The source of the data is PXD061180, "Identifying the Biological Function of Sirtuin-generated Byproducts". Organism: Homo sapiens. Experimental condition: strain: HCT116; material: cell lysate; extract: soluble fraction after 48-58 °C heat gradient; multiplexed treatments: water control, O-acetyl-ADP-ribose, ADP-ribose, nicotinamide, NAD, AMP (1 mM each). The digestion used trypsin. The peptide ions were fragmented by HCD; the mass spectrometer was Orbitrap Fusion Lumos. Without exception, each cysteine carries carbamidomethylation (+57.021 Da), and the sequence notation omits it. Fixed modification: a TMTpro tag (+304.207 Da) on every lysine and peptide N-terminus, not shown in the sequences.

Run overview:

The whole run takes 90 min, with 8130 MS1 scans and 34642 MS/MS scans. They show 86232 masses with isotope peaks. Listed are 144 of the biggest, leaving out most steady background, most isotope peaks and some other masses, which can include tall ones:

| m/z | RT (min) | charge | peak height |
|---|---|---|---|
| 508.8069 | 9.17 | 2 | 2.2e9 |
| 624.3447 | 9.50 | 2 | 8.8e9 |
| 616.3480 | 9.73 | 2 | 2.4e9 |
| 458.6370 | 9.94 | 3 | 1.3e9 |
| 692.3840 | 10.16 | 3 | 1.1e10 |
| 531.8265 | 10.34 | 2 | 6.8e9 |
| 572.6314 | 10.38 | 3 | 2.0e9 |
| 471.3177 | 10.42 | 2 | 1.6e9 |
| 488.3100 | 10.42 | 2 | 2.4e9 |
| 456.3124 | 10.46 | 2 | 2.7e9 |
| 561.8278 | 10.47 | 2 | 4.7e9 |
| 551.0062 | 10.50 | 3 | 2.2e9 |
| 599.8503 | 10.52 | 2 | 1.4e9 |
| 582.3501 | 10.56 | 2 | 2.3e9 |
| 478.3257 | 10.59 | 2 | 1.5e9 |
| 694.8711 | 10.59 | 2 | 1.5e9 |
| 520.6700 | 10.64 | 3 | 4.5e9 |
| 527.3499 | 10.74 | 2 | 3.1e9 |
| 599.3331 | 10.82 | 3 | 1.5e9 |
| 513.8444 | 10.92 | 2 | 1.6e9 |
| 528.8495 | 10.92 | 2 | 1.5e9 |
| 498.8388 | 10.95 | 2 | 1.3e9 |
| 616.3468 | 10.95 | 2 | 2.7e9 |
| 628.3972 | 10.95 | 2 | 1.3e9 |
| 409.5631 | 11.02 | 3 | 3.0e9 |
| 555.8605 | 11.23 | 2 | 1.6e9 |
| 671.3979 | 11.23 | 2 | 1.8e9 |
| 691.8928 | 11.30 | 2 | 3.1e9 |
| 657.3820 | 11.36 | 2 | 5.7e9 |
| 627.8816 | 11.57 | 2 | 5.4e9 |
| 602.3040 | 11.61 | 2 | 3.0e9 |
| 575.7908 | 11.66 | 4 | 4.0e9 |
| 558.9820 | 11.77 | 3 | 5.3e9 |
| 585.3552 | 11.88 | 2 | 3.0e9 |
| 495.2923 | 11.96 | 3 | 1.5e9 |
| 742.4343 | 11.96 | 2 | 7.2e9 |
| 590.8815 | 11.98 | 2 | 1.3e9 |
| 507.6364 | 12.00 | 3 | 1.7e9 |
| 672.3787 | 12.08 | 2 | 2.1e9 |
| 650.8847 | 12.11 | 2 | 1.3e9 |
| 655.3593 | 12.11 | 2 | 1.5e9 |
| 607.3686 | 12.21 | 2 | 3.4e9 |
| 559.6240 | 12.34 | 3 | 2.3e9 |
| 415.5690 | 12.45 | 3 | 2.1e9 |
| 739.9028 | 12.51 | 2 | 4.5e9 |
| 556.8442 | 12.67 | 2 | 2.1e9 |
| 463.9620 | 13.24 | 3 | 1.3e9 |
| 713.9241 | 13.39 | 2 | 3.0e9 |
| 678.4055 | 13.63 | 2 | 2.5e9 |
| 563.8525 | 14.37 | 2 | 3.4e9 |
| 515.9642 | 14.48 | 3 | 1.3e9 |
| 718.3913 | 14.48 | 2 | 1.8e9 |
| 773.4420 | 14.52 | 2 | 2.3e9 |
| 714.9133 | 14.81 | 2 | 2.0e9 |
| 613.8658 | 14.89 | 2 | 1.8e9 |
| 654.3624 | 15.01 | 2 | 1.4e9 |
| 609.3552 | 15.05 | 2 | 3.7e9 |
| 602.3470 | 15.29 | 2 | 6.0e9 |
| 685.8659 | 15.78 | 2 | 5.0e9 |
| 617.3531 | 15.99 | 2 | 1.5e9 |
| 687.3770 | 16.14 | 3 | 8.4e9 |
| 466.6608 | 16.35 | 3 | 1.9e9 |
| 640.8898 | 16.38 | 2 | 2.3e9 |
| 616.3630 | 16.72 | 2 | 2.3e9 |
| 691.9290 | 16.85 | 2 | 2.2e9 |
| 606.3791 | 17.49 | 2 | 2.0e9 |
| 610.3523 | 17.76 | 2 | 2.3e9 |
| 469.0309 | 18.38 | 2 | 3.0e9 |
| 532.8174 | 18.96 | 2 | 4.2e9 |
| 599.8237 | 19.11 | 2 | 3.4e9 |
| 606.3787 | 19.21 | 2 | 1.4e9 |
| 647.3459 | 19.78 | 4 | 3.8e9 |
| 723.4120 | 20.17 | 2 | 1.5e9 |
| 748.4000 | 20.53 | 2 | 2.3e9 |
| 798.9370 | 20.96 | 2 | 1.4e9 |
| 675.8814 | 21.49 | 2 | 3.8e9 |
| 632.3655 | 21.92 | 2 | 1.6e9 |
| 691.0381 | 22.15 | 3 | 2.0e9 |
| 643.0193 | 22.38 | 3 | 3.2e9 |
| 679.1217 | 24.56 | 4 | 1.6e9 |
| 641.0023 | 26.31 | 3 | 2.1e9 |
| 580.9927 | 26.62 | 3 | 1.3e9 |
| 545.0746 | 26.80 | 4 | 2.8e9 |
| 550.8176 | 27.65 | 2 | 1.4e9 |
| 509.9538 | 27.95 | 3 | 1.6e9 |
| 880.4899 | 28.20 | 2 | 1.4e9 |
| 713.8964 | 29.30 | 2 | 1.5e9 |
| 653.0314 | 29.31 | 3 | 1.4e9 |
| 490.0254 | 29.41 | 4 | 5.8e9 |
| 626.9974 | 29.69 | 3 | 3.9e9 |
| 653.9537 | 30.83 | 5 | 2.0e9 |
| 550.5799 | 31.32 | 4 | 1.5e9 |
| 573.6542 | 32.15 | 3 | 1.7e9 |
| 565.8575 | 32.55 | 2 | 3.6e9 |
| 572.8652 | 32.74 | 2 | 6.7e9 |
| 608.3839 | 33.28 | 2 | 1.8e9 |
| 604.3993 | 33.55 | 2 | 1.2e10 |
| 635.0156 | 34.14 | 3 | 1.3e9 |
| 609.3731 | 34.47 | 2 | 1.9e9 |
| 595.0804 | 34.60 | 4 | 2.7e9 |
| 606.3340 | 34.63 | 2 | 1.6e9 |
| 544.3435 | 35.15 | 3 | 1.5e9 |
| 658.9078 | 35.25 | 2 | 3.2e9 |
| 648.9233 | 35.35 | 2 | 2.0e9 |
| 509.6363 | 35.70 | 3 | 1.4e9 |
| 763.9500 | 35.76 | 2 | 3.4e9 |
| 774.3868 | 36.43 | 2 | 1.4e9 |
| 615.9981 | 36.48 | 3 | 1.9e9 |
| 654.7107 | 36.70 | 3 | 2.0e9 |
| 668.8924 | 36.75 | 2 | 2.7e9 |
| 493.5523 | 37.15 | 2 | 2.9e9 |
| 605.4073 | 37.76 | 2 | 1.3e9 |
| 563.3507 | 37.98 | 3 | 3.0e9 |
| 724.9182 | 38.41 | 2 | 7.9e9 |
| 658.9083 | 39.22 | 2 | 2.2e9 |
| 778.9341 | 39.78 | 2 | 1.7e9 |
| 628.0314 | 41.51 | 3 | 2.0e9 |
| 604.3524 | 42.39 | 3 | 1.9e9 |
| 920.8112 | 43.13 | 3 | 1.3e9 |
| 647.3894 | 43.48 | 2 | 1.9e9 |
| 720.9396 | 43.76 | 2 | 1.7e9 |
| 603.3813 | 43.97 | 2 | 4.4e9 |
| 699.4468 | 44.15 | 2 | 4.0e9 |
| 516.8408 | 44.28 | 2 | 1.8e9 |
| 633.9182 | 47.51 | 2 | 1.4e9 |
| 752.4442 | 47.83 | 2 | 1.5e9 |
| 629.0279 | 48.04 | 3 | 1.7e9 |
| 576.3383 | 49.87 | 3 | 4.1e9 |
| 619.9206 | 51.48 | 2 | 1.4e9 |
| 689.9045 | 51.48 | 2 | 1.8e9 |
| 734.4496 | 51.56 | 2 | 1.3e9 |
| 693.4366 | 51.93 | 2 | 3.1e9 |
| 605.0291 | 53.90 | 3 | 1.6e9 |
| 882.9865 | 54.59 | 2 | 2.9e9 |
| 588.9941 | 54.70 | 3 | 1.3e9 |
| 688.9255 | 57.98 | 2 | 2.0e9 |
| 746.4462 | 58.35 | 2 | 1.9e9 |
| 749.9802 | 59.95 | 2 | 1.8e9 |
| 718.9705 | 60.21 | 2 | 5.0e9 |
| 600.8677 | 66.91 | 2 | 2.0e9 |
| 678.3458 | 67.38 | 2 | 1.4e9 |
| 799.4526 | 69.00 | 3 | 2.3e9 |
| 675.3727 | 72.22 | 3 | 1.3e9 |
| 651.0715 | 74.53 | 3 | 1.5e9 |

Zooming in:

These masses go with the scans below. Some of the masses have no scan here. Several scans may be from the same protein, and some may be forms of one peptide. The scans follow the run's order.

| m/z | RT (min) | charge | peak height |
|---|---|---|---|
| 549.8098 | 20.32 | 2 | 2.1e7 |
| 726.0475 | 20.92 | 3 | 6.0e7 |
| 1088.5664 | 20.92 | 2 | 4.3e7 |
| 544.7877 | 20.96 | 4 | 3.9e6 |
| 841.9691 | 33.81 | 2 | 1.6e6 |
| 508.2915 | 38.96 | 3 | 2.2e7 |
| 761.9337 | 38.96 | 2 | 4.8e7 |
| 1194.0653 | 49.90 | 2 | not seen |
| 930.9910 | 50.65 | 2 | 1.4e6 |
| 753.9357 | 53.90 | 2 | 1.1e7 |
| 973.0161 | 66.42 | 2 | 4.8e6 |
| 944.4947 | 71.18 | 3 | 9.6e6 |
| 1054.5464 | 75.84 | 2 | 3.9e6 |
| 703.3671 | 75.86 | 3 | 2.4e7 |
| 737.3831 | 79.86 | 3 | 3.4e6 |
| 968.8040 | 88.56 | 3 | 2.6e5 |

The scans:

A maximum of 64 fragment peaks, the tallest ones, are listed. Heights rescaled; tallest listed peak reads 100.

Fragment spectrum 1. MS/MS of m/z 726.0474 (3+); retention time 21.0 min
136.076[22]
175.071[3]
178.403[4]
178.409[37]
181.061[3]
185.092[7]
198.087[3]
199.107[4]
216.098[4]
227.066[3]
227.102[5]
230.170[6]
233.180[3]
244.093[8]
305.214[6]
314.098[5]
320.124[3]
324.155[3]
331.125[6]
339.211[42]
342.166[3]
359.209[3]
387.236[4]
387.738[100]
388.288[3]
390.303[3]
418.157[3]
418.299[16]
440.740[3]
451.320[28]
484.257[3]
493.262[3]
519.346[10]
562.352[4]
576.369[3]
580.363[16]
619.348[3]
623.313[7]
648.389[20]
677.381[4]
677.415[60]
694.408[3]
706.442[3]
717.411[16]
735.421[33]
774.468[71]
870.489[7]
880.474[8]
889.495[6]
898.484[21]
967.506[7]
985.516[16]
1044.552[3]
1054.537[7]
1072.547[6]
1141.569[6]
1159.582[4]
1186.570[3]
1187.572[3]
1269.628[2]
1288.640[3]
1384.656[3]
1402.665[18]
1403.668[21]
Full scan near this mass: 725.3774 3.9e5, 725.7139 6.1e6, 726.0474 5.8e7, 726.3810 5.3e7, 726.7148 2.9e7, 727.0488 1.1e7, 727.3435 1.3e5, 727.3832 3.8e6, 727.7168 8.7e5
Peptide: LTESYSSSQDPPEK
Certainty: very strong, 99%
From: Ubiquitin-like modifier-activating enzyme 1 (UBA1, P22314)
Ions assigned:
imm(Y)	136.076
internal-SS	175.071
internal-SQ-H2O	198.087
internal-PE-CO	199.107
internal-SQ	216.098
internal-PE	227.102
internal-QD	244.093
whole tag	305.214
internal-PPE	324.155
internal-SQD	331.125
y3 2+	339.211
y4 2+	387.738
a1	390.303
internal-SSQD	418.157
b1	418.299
y1	451.320
b2	519.346
y2-H2O	562.352
y2	580.363
b3	648.389
y3	677.415
b4-H2O	717.411
b4	735.421
y4	774.468
a5	870.489
b5-H2O	880.474
y5	889.495
b5	898.484
b6-H2O	967.506
b6	985.516
a7	1044.552
b7-H2O	1054.537
b7	1072.547
b8-H2O	1141.569
b8	1159.582
b9-H2O	1269.628
b10-H2O	1384.656
b10	1402.665
b10 13C	1403.668

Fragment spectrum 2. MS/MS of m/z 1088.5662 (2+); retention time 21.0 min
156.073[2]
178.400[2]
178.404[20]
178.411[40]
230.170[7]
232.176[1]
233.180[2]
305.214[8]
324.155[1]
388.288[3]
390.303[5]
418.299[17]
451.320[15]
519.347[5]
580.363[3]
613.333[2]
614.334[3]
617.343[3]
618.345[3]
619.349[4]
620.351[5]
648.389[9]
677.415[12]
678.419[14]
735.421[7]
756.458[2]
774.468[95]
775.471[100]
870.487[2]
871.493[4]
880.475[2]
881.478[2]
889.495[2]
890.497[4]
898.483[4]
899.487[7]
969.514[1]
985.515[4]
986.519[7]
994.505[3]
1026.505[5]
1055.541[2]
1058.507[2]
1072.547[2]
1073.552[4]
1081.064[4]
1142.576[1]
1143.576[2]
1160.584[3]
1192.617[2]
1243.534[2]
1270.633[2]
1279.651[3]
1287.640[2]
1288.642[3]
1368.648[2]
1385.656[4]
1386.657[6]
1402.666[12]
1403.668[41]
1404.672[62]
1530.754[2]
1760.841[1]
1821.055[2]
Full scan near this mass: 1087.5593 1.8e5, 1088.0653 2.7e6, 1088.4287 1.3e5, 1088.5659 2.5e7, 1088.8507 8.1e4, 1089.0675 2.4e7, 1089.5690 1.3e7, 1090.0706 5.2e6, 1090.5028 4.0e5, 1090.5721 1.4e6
Same neutral mass as scan 1, at another charge and at about the same time. The peaks in common include that scan's b6, b7, b10, y1, y2, y3, y4 and y5.
Peptide: LTESYSSSQDPPEK
Certainty: very strong, 99%
From: Ubiquitin-like modifier-activating enzyme 1 (UBA1, P22314)
Ions assigned:
whole tag	305.214
internal-PPE	324.155
a1	390.303
b1	418.299
y1	451.320
b2	519.347
y2	580.363
b3	648.389
y3	677.415
b4	735.421
y4-H2O	756.458
y4	774.468
a5	870.487
y5-H2O	871.493
b5-H2O	880.475
y5	889.495
b5	898.483
b6	985.515
b7	1072.547
b9	1287.640
b10	1402.666

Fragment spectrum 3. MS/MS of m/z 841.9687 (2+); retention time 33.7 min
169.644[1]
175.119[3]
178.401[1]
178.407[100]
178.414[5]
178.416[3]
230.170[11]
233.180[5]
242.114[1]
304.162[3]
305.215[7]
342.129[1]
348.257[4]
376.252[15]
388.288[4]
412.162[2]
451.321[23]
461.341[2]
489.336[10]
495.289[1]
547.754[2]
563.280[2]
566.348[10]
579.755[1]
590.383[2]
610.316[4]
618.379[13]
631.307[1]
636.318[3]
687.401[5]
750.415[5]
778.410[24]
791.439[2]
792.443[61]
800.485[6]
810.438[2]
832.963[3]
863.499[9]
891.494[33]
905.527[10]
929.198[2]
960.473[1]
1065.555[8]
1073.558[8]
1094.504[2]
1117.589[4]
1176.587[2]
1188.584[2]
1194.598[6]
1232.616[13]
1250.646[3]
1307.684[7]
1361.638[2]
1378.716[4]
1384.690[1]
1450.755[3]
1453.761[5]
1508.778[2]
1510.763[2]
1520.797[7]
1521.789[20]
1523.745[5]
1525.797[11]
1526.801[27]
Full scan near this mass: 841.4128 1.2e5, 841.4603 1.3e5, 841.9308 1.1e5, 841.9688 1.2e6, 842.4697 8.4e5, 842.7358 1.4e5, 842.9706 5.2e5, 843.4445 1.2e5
Peptide: ALECLPEDK
Certainty: very strong, 99%
From: Ubiquitin-like modifier-activating enzyme 1 (UBA1, P22314)
Ions assigned:
whole tag	305.215
internal-PED	342.129
a1	348.257
b1	376.252
y1	451.321
a2	461.341
b2	489.336
y2	566.348
a3	590.383
b3	618.379
a4	750.415
b4	778.410
y4	792.443
prec-H2O 2+	832.963
a5	863.499
b5	891.494
y5	905.527
y6	1065.555
b7	1117.589
y7-H2O	1176.587
y7	1194.598
b8	1232.616
y8	1307.684

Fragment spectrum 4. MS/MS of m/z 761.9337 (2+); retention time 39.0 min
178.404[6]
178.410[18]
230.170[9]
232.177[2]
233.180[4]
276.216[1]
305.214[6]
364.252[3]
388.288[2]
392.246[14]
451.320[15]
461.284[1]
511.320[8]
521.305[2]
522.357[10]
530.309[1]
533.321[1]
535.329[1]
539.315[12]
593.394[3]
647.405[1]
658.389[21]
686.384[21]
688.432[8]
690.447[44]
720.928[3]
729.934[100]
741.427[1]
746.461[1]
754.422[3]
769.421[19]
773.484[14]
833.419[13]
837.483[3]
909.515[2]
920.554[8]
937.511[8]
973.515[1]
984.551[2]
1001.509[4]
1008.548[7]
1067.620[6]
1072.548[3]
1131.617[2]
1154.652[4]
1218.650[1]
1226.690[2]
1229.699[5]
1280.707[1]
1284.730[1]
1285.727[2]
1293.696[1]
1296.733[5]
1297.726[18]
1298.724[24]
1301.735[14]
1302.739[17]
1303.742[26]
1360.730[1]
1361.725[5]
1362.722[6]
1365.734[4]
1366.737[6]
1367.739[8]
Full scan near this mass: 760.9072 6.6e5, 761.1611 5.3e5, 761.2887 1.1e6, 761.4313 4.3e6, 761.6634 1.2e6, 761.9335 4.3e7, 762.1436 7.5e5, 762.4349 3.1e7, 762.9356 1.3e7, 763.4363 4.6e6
Peptide: SFFM[Oxidation]PAAK
Certainty: very strong, 99%
From: Ubiquitin-like modifier-activating enzyme 1 (UBA1, P22314)
Ions assigned:
whole tag	305.214
a1	364.252
b1	392.246
y1	451.320
a2	511.320
b2-H2O	521.305
y2	522.357
b2	539.315
y3	593.394
a3	658.389
b3	686.384
y4	690.447
prec-CH4SO 2+	729.934
b4-CH4SO	769.421
y5-CH4SO	773.484
b4	833.419
y5	837.483
y6-CH4SO	920.554
b6-CH4SO	937.511
a6	973.515
y6	984.551
b6	1001.509
b7-CH4SO	1008.548
y7-CH4SO	1067.620
b7	1072.548
y7	1131.617

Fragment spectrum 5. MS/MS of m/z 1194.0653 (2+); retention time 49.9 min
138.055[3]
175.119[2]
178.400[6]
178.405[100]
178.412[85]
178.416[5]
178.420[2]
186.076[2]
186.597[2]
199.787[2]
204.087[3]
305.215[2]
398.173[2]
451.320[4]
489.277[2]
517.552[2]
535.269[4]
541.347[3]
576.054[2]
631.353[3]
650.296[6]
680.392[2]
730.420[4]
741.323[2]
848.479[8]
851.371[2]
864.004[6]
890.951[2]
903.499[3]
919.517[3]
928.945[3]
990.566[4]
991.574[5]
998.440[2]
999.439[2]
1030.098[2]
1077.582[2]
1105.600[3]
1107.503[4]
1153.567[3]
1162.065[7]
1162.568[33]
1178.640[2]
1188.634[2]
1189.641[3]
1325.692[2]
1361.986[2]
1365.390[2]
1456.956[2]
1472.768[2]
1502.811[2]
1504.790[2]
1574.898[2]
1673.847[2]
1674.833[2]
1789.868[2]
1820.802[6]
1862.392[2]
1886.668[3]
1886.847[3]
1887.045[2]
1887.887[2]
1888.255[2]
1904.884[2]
Peptide: DDDSNFHM[Oxidation]DFIVAASNLR
Certainty: strong, 90%
From: Ubiquitin-like modifier-activating enzyme 1 (UBA1, P22314)
Ions assigned:
y1	175.119
whole tag	305.215
y4	489.277
b2	535.269
y6	631.353
b3	650.296
y7	730.420
b5	851.371
y9	990.566
b6	998.440
b6 13C	999.439
y10	1105.600
prec-CH4SO 2+	1162.065
y11-CH4SO	1188.634
y12-CH4SO	1325.692
y13-CH4SO	1472.768
y15-CH4SO	1673.847

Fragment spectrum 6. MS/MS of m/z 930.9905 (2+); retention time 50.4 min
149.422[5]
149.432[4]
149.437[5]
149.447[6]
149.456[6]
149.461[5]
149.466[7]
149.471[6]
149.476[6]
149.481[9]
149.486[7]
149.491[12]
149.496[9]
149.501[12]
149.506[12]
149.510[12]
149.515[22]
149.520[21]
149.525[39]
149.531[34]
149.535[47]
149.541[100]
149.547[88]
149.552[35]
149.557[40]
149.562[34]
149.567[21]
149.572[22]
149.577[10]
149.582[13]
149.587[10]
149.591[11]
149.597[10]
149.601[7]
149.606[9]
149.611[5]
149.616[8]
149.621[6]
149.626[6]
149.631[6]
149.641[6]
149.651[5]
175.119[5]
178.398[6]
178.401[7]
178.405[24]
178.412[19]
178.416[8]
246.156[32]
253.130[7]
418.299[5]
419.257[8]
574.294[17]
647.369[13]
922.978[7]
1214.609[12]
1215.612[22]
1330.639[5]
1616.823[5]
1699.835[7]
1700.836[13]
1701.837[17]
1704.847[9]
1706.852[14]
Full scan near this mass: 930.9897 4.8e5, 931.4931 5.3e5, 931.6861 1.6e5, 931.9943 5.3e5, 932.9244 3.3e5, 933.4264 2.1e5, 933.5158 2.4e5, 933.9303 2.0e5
Peptide: NLDGVANALDNVDAR
Certainty: moderate, 65%
From: Ubiquitin-like modifier-activating enzyme 1 (UBA1, P22314), if the peptide is right
Ions assigned:
y1	175.119
y2	246.156
b1	419.257
y5	574.294
b3	647.369
y12	1214.609

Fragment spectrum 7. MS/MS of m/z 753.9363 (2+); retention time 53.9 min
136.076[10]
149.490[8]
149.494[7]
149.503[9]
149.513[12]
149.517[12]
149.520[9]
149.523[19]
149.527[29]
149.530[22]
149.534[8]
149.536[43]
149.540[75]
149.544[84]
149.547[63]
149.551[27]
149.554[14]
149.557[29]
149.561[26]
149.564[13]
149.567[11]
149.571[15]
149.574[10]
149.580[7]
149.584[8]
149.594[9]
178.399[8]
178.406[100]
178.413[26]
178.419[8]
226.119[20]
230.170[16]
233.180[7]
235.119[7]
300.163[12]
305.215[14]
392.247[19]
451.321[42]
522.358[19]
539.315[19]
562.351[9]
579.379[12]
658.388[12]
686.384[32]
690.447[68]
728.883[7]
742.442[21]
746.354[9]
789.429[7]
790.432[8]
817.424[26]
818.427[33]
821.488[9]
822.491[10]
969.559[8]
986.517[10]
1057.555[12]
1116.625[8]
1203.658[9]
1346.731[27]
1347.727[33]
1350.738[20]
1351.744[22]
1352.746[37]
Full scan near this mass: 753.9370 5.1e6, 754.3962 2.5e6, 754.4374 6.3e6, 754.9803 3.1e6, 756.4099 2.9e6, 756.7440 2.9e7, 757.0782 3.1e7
Relative to scan 4, this peptide measures about 15.99 Da lighter. The peaks in common include scan 4's b1, b2, b3, y1, y2 and y4. Moved by the same mass: scan 4's b4 to 817.424, y5 to 821.488.
Peptide: SFFMPAAK
Certainty: very strong, 99%
From: Ubiquitin-like modifier-activating enzyme 1 (UBA1, P22314)
Ions assigned:
whole tag	305.215
b1	392.247
y1	451.321
y2	522.358
b2	539.315
a3	658.388
b3	686.384
y4	690.447
a4	789.429
b4	817.424
y5	821.488

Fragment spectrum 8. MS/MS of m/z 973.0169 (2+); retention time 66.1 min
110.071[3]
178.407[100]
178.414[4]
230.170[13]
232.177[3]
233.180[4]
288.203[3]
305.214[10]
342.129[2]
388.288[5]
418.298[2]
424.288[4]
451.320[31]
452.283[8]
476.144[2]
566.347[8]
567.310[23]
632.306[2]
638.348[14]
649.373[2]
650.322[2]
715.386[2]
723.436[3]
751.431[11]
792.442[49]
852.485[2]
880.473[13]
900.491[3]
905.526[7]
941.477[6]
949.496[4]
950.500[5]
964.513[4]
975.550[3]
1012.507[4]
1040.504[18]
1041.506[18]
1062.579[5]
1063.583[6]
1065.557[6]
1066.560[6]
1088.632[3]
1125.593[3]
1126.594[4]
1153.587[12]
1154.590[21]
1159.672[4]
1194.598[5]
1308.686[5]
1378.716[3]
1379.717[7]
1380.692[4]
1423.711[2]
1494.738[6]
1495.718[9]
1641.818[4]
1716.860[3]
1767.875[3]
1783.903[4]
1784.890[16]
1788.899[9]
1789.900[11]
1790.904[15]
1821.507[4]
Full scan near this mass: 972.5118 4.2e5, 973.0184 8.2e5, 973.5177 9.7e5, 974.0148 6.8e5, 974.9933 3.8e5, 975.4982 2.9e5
Relative to scan 3, this peptide measures about 262.10 Da heavier. Recurring here: that scan's y1, y2, y4, y5, y6 and y7. Shifted by that mass: scan 3's b1 to 638.348 (b3 here), b2 to 751.431 (b4 here), b3 to 880.473 (b5 here), b4 to 1040.504 (b6 here), b5 to 1153.587 (b7 here).
Peptide: FDALECLPEDK
Certainty: very strong, 99%
From: Ubiquitin-like modifier-activating enzyme 1 (UBA1, P22314)
Ions assigned:
whole tag	305.214
internal-PED	342.129
a1	424.288
y1	451.320
b1	452.283
y2	566.347
b2	567.310
b3	638.348
a4	723.436
b4	751.431
y4	792.442
a5	852.485
b5	880.473
y5	905.526
a6	1012.507
b6	1040.504
b6 13C	1041.506
y6	1065.557
y6 13C	1066.560
a7	1125.593
a7 13C	1126.594
b7	1153.587
y7	1194.598
y9	1378.716

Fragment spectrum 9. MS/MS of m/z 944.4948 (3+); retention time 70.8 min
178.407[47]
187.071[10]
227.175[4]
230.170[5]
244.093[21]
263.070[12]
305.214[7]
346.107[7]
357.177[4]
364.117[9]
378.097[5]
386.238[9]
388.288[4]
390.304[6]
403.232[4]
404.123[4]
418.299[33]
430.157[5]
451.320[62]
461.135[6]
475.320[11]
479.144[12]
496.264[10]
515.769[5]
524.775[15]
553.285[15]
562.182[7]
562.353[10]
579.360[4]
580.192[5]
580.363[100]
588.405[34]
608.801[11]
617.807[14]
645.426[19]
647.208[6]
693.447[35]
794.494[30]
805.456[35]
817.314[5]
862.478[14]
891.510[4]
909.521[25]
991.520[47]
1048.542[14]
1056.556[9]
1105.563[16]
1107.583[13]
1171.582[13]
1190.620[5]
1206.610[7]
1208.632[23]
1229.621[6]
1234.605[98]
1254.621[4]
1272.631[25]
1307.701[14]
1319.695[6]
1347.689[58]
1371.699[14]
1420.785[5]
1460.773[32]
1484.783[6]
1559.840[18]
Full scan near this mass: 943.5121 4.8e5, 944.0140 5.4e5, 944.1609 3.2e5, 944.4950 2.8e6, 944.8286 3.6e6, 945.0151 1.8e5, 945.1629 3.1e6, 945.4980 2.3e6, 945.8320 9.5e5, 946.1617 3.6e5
Peptide: IGLGCGEGGEIIVTDM[Oxidation]DTIEK
Certainty: very strong, 99%
From: Ubiquitin-like modifier-activating enzyme 1 (UBA1, P22314)
Ions assigned:
internal-GE	187.071
internal-II	227.175
internal-GEG	244.093
internal-DM[Oxidation]	263.070
whole tag	305.214
internal-TDM[Oxidation]-H2O	346.107
internal-GGEI	357.177
internal-TDM[Oxidation]	364.117
internal-DM[Oxidation]D	378.097
a1	390.304
internal-GCGE	404.123
b1	418.299
y1	451.320
b2	475.320
internal-TDM[Oxidation]D	479.144
y2-H2O	562.353
y2	580.363
b3	588.405
b4	645.426
y3	693.447
y4	794.494
b5	805.456
b6	862.478
y5-H2O	891.510
y5	909.521
b7	991.520
b8	1048.542
y6	1056.556
b9	1105.563
y7-CH4SO	1107.583
y7	1171.582
a10	1206.610
y8-CH4SO	1208.632
b10	1234.605
y8-H2O	1254.621
y8	1272.631
y9-CH4SO	1307.701
a11	1319.695
b11	1347.689
y9	1371.699
y10-CH4SO	1420.785
b12	1460.773
y10	1484.783
b13	1559.840

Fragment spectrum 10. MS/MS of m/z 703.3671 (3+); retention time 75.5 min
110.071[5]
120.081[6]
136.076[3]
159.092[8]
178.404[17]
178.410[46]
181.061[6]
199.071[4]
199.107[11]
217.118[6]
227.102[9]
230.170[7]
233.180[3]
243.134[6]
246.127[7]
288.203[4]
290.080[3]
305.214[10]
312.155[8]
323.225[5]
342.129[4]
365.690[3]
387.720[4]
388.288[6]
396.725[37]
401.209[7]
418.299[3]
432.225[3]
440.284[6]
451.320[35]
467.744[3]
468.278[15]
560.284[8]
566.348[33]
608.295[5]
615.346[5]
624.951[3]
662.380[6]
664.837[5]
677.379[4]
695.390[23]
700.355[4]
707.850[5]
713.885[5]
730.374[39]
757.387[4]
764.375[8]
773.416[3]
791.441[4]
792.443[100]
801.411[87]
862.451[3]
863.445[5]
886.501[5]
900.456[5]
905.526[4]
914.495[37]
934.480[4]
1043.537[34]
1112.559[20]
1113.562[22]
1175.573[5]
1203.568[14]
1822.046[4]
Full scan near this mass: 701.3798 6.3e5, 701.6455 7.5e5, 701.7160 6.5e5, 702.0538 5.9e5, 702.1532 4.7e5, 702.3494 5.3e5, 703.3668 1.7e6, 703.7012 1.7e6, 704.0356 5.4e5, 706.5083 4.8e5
Against scan 8, the neutral mass is about 163.06 Da heavier. The peaks in common include scan 8's y1, y2, y4 and y5. Shifted by that mass: scan 8's b1 to 615.346 (b2 here), b2 to 730.374 (b3 here), b3 to 801.411 (b4 here), b4 to 914.495 (b5 here), b5 to 1043.537 (b6 here).
Peptide: YFDALECLPEDK
Certainty: very strong, 99%
From: Ubiquitin-like modifier-activating enzyme 1 (UBA1, P22314)
Ions assigned:
imm(F)	120.081
imm(Y)	136.076
internal-PE-CO	199.107
internal-PE	227.102
internal-LE	243.134
internal-EC	290.080
whole tag	305.214
internal-PED	342.129
y4-H2O 2+	387.720
y4 2+	396.725
a1	440.284
y1	451.320
b1	468.278
y2	566.348
b2	615.346
y3-H2O	677.379
y3	695.390
b3	730.374
a4	773.416
y4	792.443
b4	801.411
a5	886.501
y5	905.526
b5	914.495
b6	1043.537
a7	1175.573
b7	1203.568

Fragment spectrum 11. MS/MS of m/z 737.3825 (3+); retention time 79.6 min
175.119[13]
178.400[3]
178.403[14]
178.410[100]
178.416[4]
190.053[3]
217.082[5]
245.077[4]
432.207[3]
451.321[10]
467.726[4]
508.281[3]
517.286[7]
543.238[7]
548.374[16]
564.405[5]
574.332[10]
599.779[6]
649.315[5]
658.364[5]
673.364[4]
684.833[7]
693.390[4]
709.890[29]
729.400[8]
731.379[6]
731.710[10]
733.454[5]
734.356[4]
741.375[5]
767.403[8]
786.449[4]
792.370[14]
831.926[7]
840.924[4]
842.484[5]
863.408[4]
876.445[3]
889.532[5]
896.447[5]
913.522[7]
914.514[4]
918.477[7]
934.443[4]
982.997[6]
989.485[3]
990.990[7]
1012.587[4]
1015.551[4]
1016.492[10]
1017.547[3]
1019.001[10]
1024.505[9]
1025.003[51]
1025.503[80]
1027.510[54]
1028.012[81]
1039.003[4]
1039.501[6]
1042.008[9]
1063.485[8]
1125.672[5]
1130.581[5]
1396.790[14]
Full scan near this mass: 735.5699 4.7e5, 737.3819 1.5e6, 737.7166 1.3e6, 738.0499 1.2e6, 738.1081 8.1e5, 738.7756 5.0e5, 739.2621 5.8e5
Peptide: NEEDAAELVALAQAVNAR and a sodium ion in place of a proton (+21.982 Da), position not fixed by the fragments
Certainty: strong, 90%
From: Ubiquitin-like modifier-activating enzyme 1 (UBA1, P22314)
Ions assigned:
y1	175.119
y6	658.364
y14 2+	709.890
y7	729.400
prec-H2O 3+	731.379
prec-NH3 3+	731.710
y15 2+	767.403
b4	792.370
y16 2+	831.926
y8	842.484
b5	863.408
y17 2+	896.447
y9	913.522
b6	934.443
y10	1012.587
y11	1125.672

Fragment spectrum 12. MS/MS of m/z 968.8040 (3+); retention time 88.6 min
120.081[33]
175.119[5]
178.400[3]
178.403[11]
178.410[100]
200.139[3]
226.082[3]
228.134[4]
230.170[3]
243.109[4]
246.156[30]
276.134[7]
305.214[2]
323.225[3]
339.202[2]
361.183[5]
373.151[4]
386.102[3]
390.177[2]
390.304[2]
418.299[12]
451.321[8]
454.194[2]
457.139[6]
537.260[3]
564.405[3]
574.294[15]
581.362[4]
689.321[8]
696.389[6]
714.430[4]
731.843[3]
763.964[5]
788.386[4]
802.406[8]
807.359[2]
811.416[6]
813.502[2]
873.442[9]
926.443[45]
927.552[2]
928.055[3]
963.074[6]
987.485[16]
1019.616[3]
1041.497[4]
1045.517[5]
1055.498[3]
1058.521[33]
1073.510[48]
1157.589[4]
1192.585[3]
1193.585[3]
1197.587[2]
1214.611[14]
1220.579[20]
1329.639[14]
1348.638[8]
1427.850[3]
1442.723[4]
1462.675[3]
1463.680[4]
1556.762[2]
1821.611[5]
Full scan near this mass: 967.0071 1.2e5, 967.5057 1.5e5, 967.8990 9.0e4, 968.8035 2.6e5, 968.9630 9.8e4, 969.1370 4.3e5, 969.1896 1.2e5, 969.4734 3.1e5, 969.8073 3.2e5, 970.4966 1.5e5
Peptide: IYDDDFFQNLDGVANALDNVDAR
Certainty: very strong, 99%
From: Ubiquitin-like modifier-activating enzyme 1 (UBA1, P22314)
Ions assigned:
imm(F)	120.081
y1	175.119
internal-NL-CO	200.139
internal-NL	228.134
internal-QN	243.109
y2	246.156
internal-FQ	276.134
whole tag	305.214
y3	361.183
internal-FQN	390.177
a1	390.304
b1	418.299
y5	574.294
b2	581.362
y6	689.321
b3	696.389
y7	802.406
b4	811.416
y8	873.442
b5	926.443
y9	987.485
y10-NH3	1041.497
a6	1045.517
b6-H2O	1055.498
y10	1058.521
b6	1073.510
y11	1157.589
a7	1192.585
a7 13C	1193.585
y12-NH3	1197.587
y12	1214.611
b7	1220.579
y13	1329.639
b8	1348.638
y14	1442.723
b9	1462.675
b9 13C	1463.680
y15	1556.762

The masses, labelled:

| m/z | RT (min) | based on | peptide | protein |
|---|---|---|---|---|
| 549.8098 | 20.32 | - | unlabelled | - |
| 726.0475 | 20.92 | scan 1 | LTESYSSSQDPPEK | UBA1 |
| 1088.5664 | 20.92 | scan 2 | LTESYSSSQDPPEK | UBA1 |
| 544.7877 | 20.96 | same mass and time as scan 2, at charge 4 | LTESYSSSQDPPEK | UBA1 |
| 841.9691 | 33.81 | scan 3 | ALECLPEDK | UBA1 |
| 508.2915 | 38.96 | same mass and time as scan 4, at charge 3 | SFFM[Oxidation]PAAK | UBA1 |
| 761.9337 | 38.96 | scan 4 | SFFM[Oxidation]PAAK | UBA1 |
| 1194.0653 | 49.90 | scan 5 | DDDSNFHM[Oxidation]DFIVAASNLR | UBA1 |
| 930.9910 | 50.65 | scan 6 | NLDGVANALDNVDAR (uncertain) | UBA1, if the peptide is right |
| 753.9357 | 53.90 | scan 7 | SFFMPAAK | UBA1 |
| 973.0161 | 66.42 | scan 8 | FDALECLPEDK | UBA1 |
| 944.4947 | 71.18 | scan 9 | IGLGCGEGGEIIVTDM[Oxidation]DTIEK | UBA1 |
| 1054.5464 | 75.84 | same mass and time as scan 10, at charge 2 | YFDALECLPEDK | UBA1 |
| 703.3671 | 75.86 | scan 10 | YFDALECLPEDK | UBA1 |
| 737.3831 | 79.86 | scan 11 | NEEDAAELVALAQAVNAR with a sodium ion in place of a proton (+21.982 Da) (unlocalised) | UBA1 |
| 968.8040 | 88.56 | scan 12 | IYDDDFFQNLDGVANALDNVDAR | UBA1 |

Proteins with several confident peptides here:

- Scans 1, 2, 3, 4, 5, 7, 8, 9, 10, 11 and 12: 9 peptides of Ubiquitin-like modifier-activating enzyme 1 (UBA1, P22314). These scans cover residues 351-368, 425-436, 490-510, 559-581, 614-627, 852-869 and 999-1006 of its 1058 residues. Scan 6 may belong here too.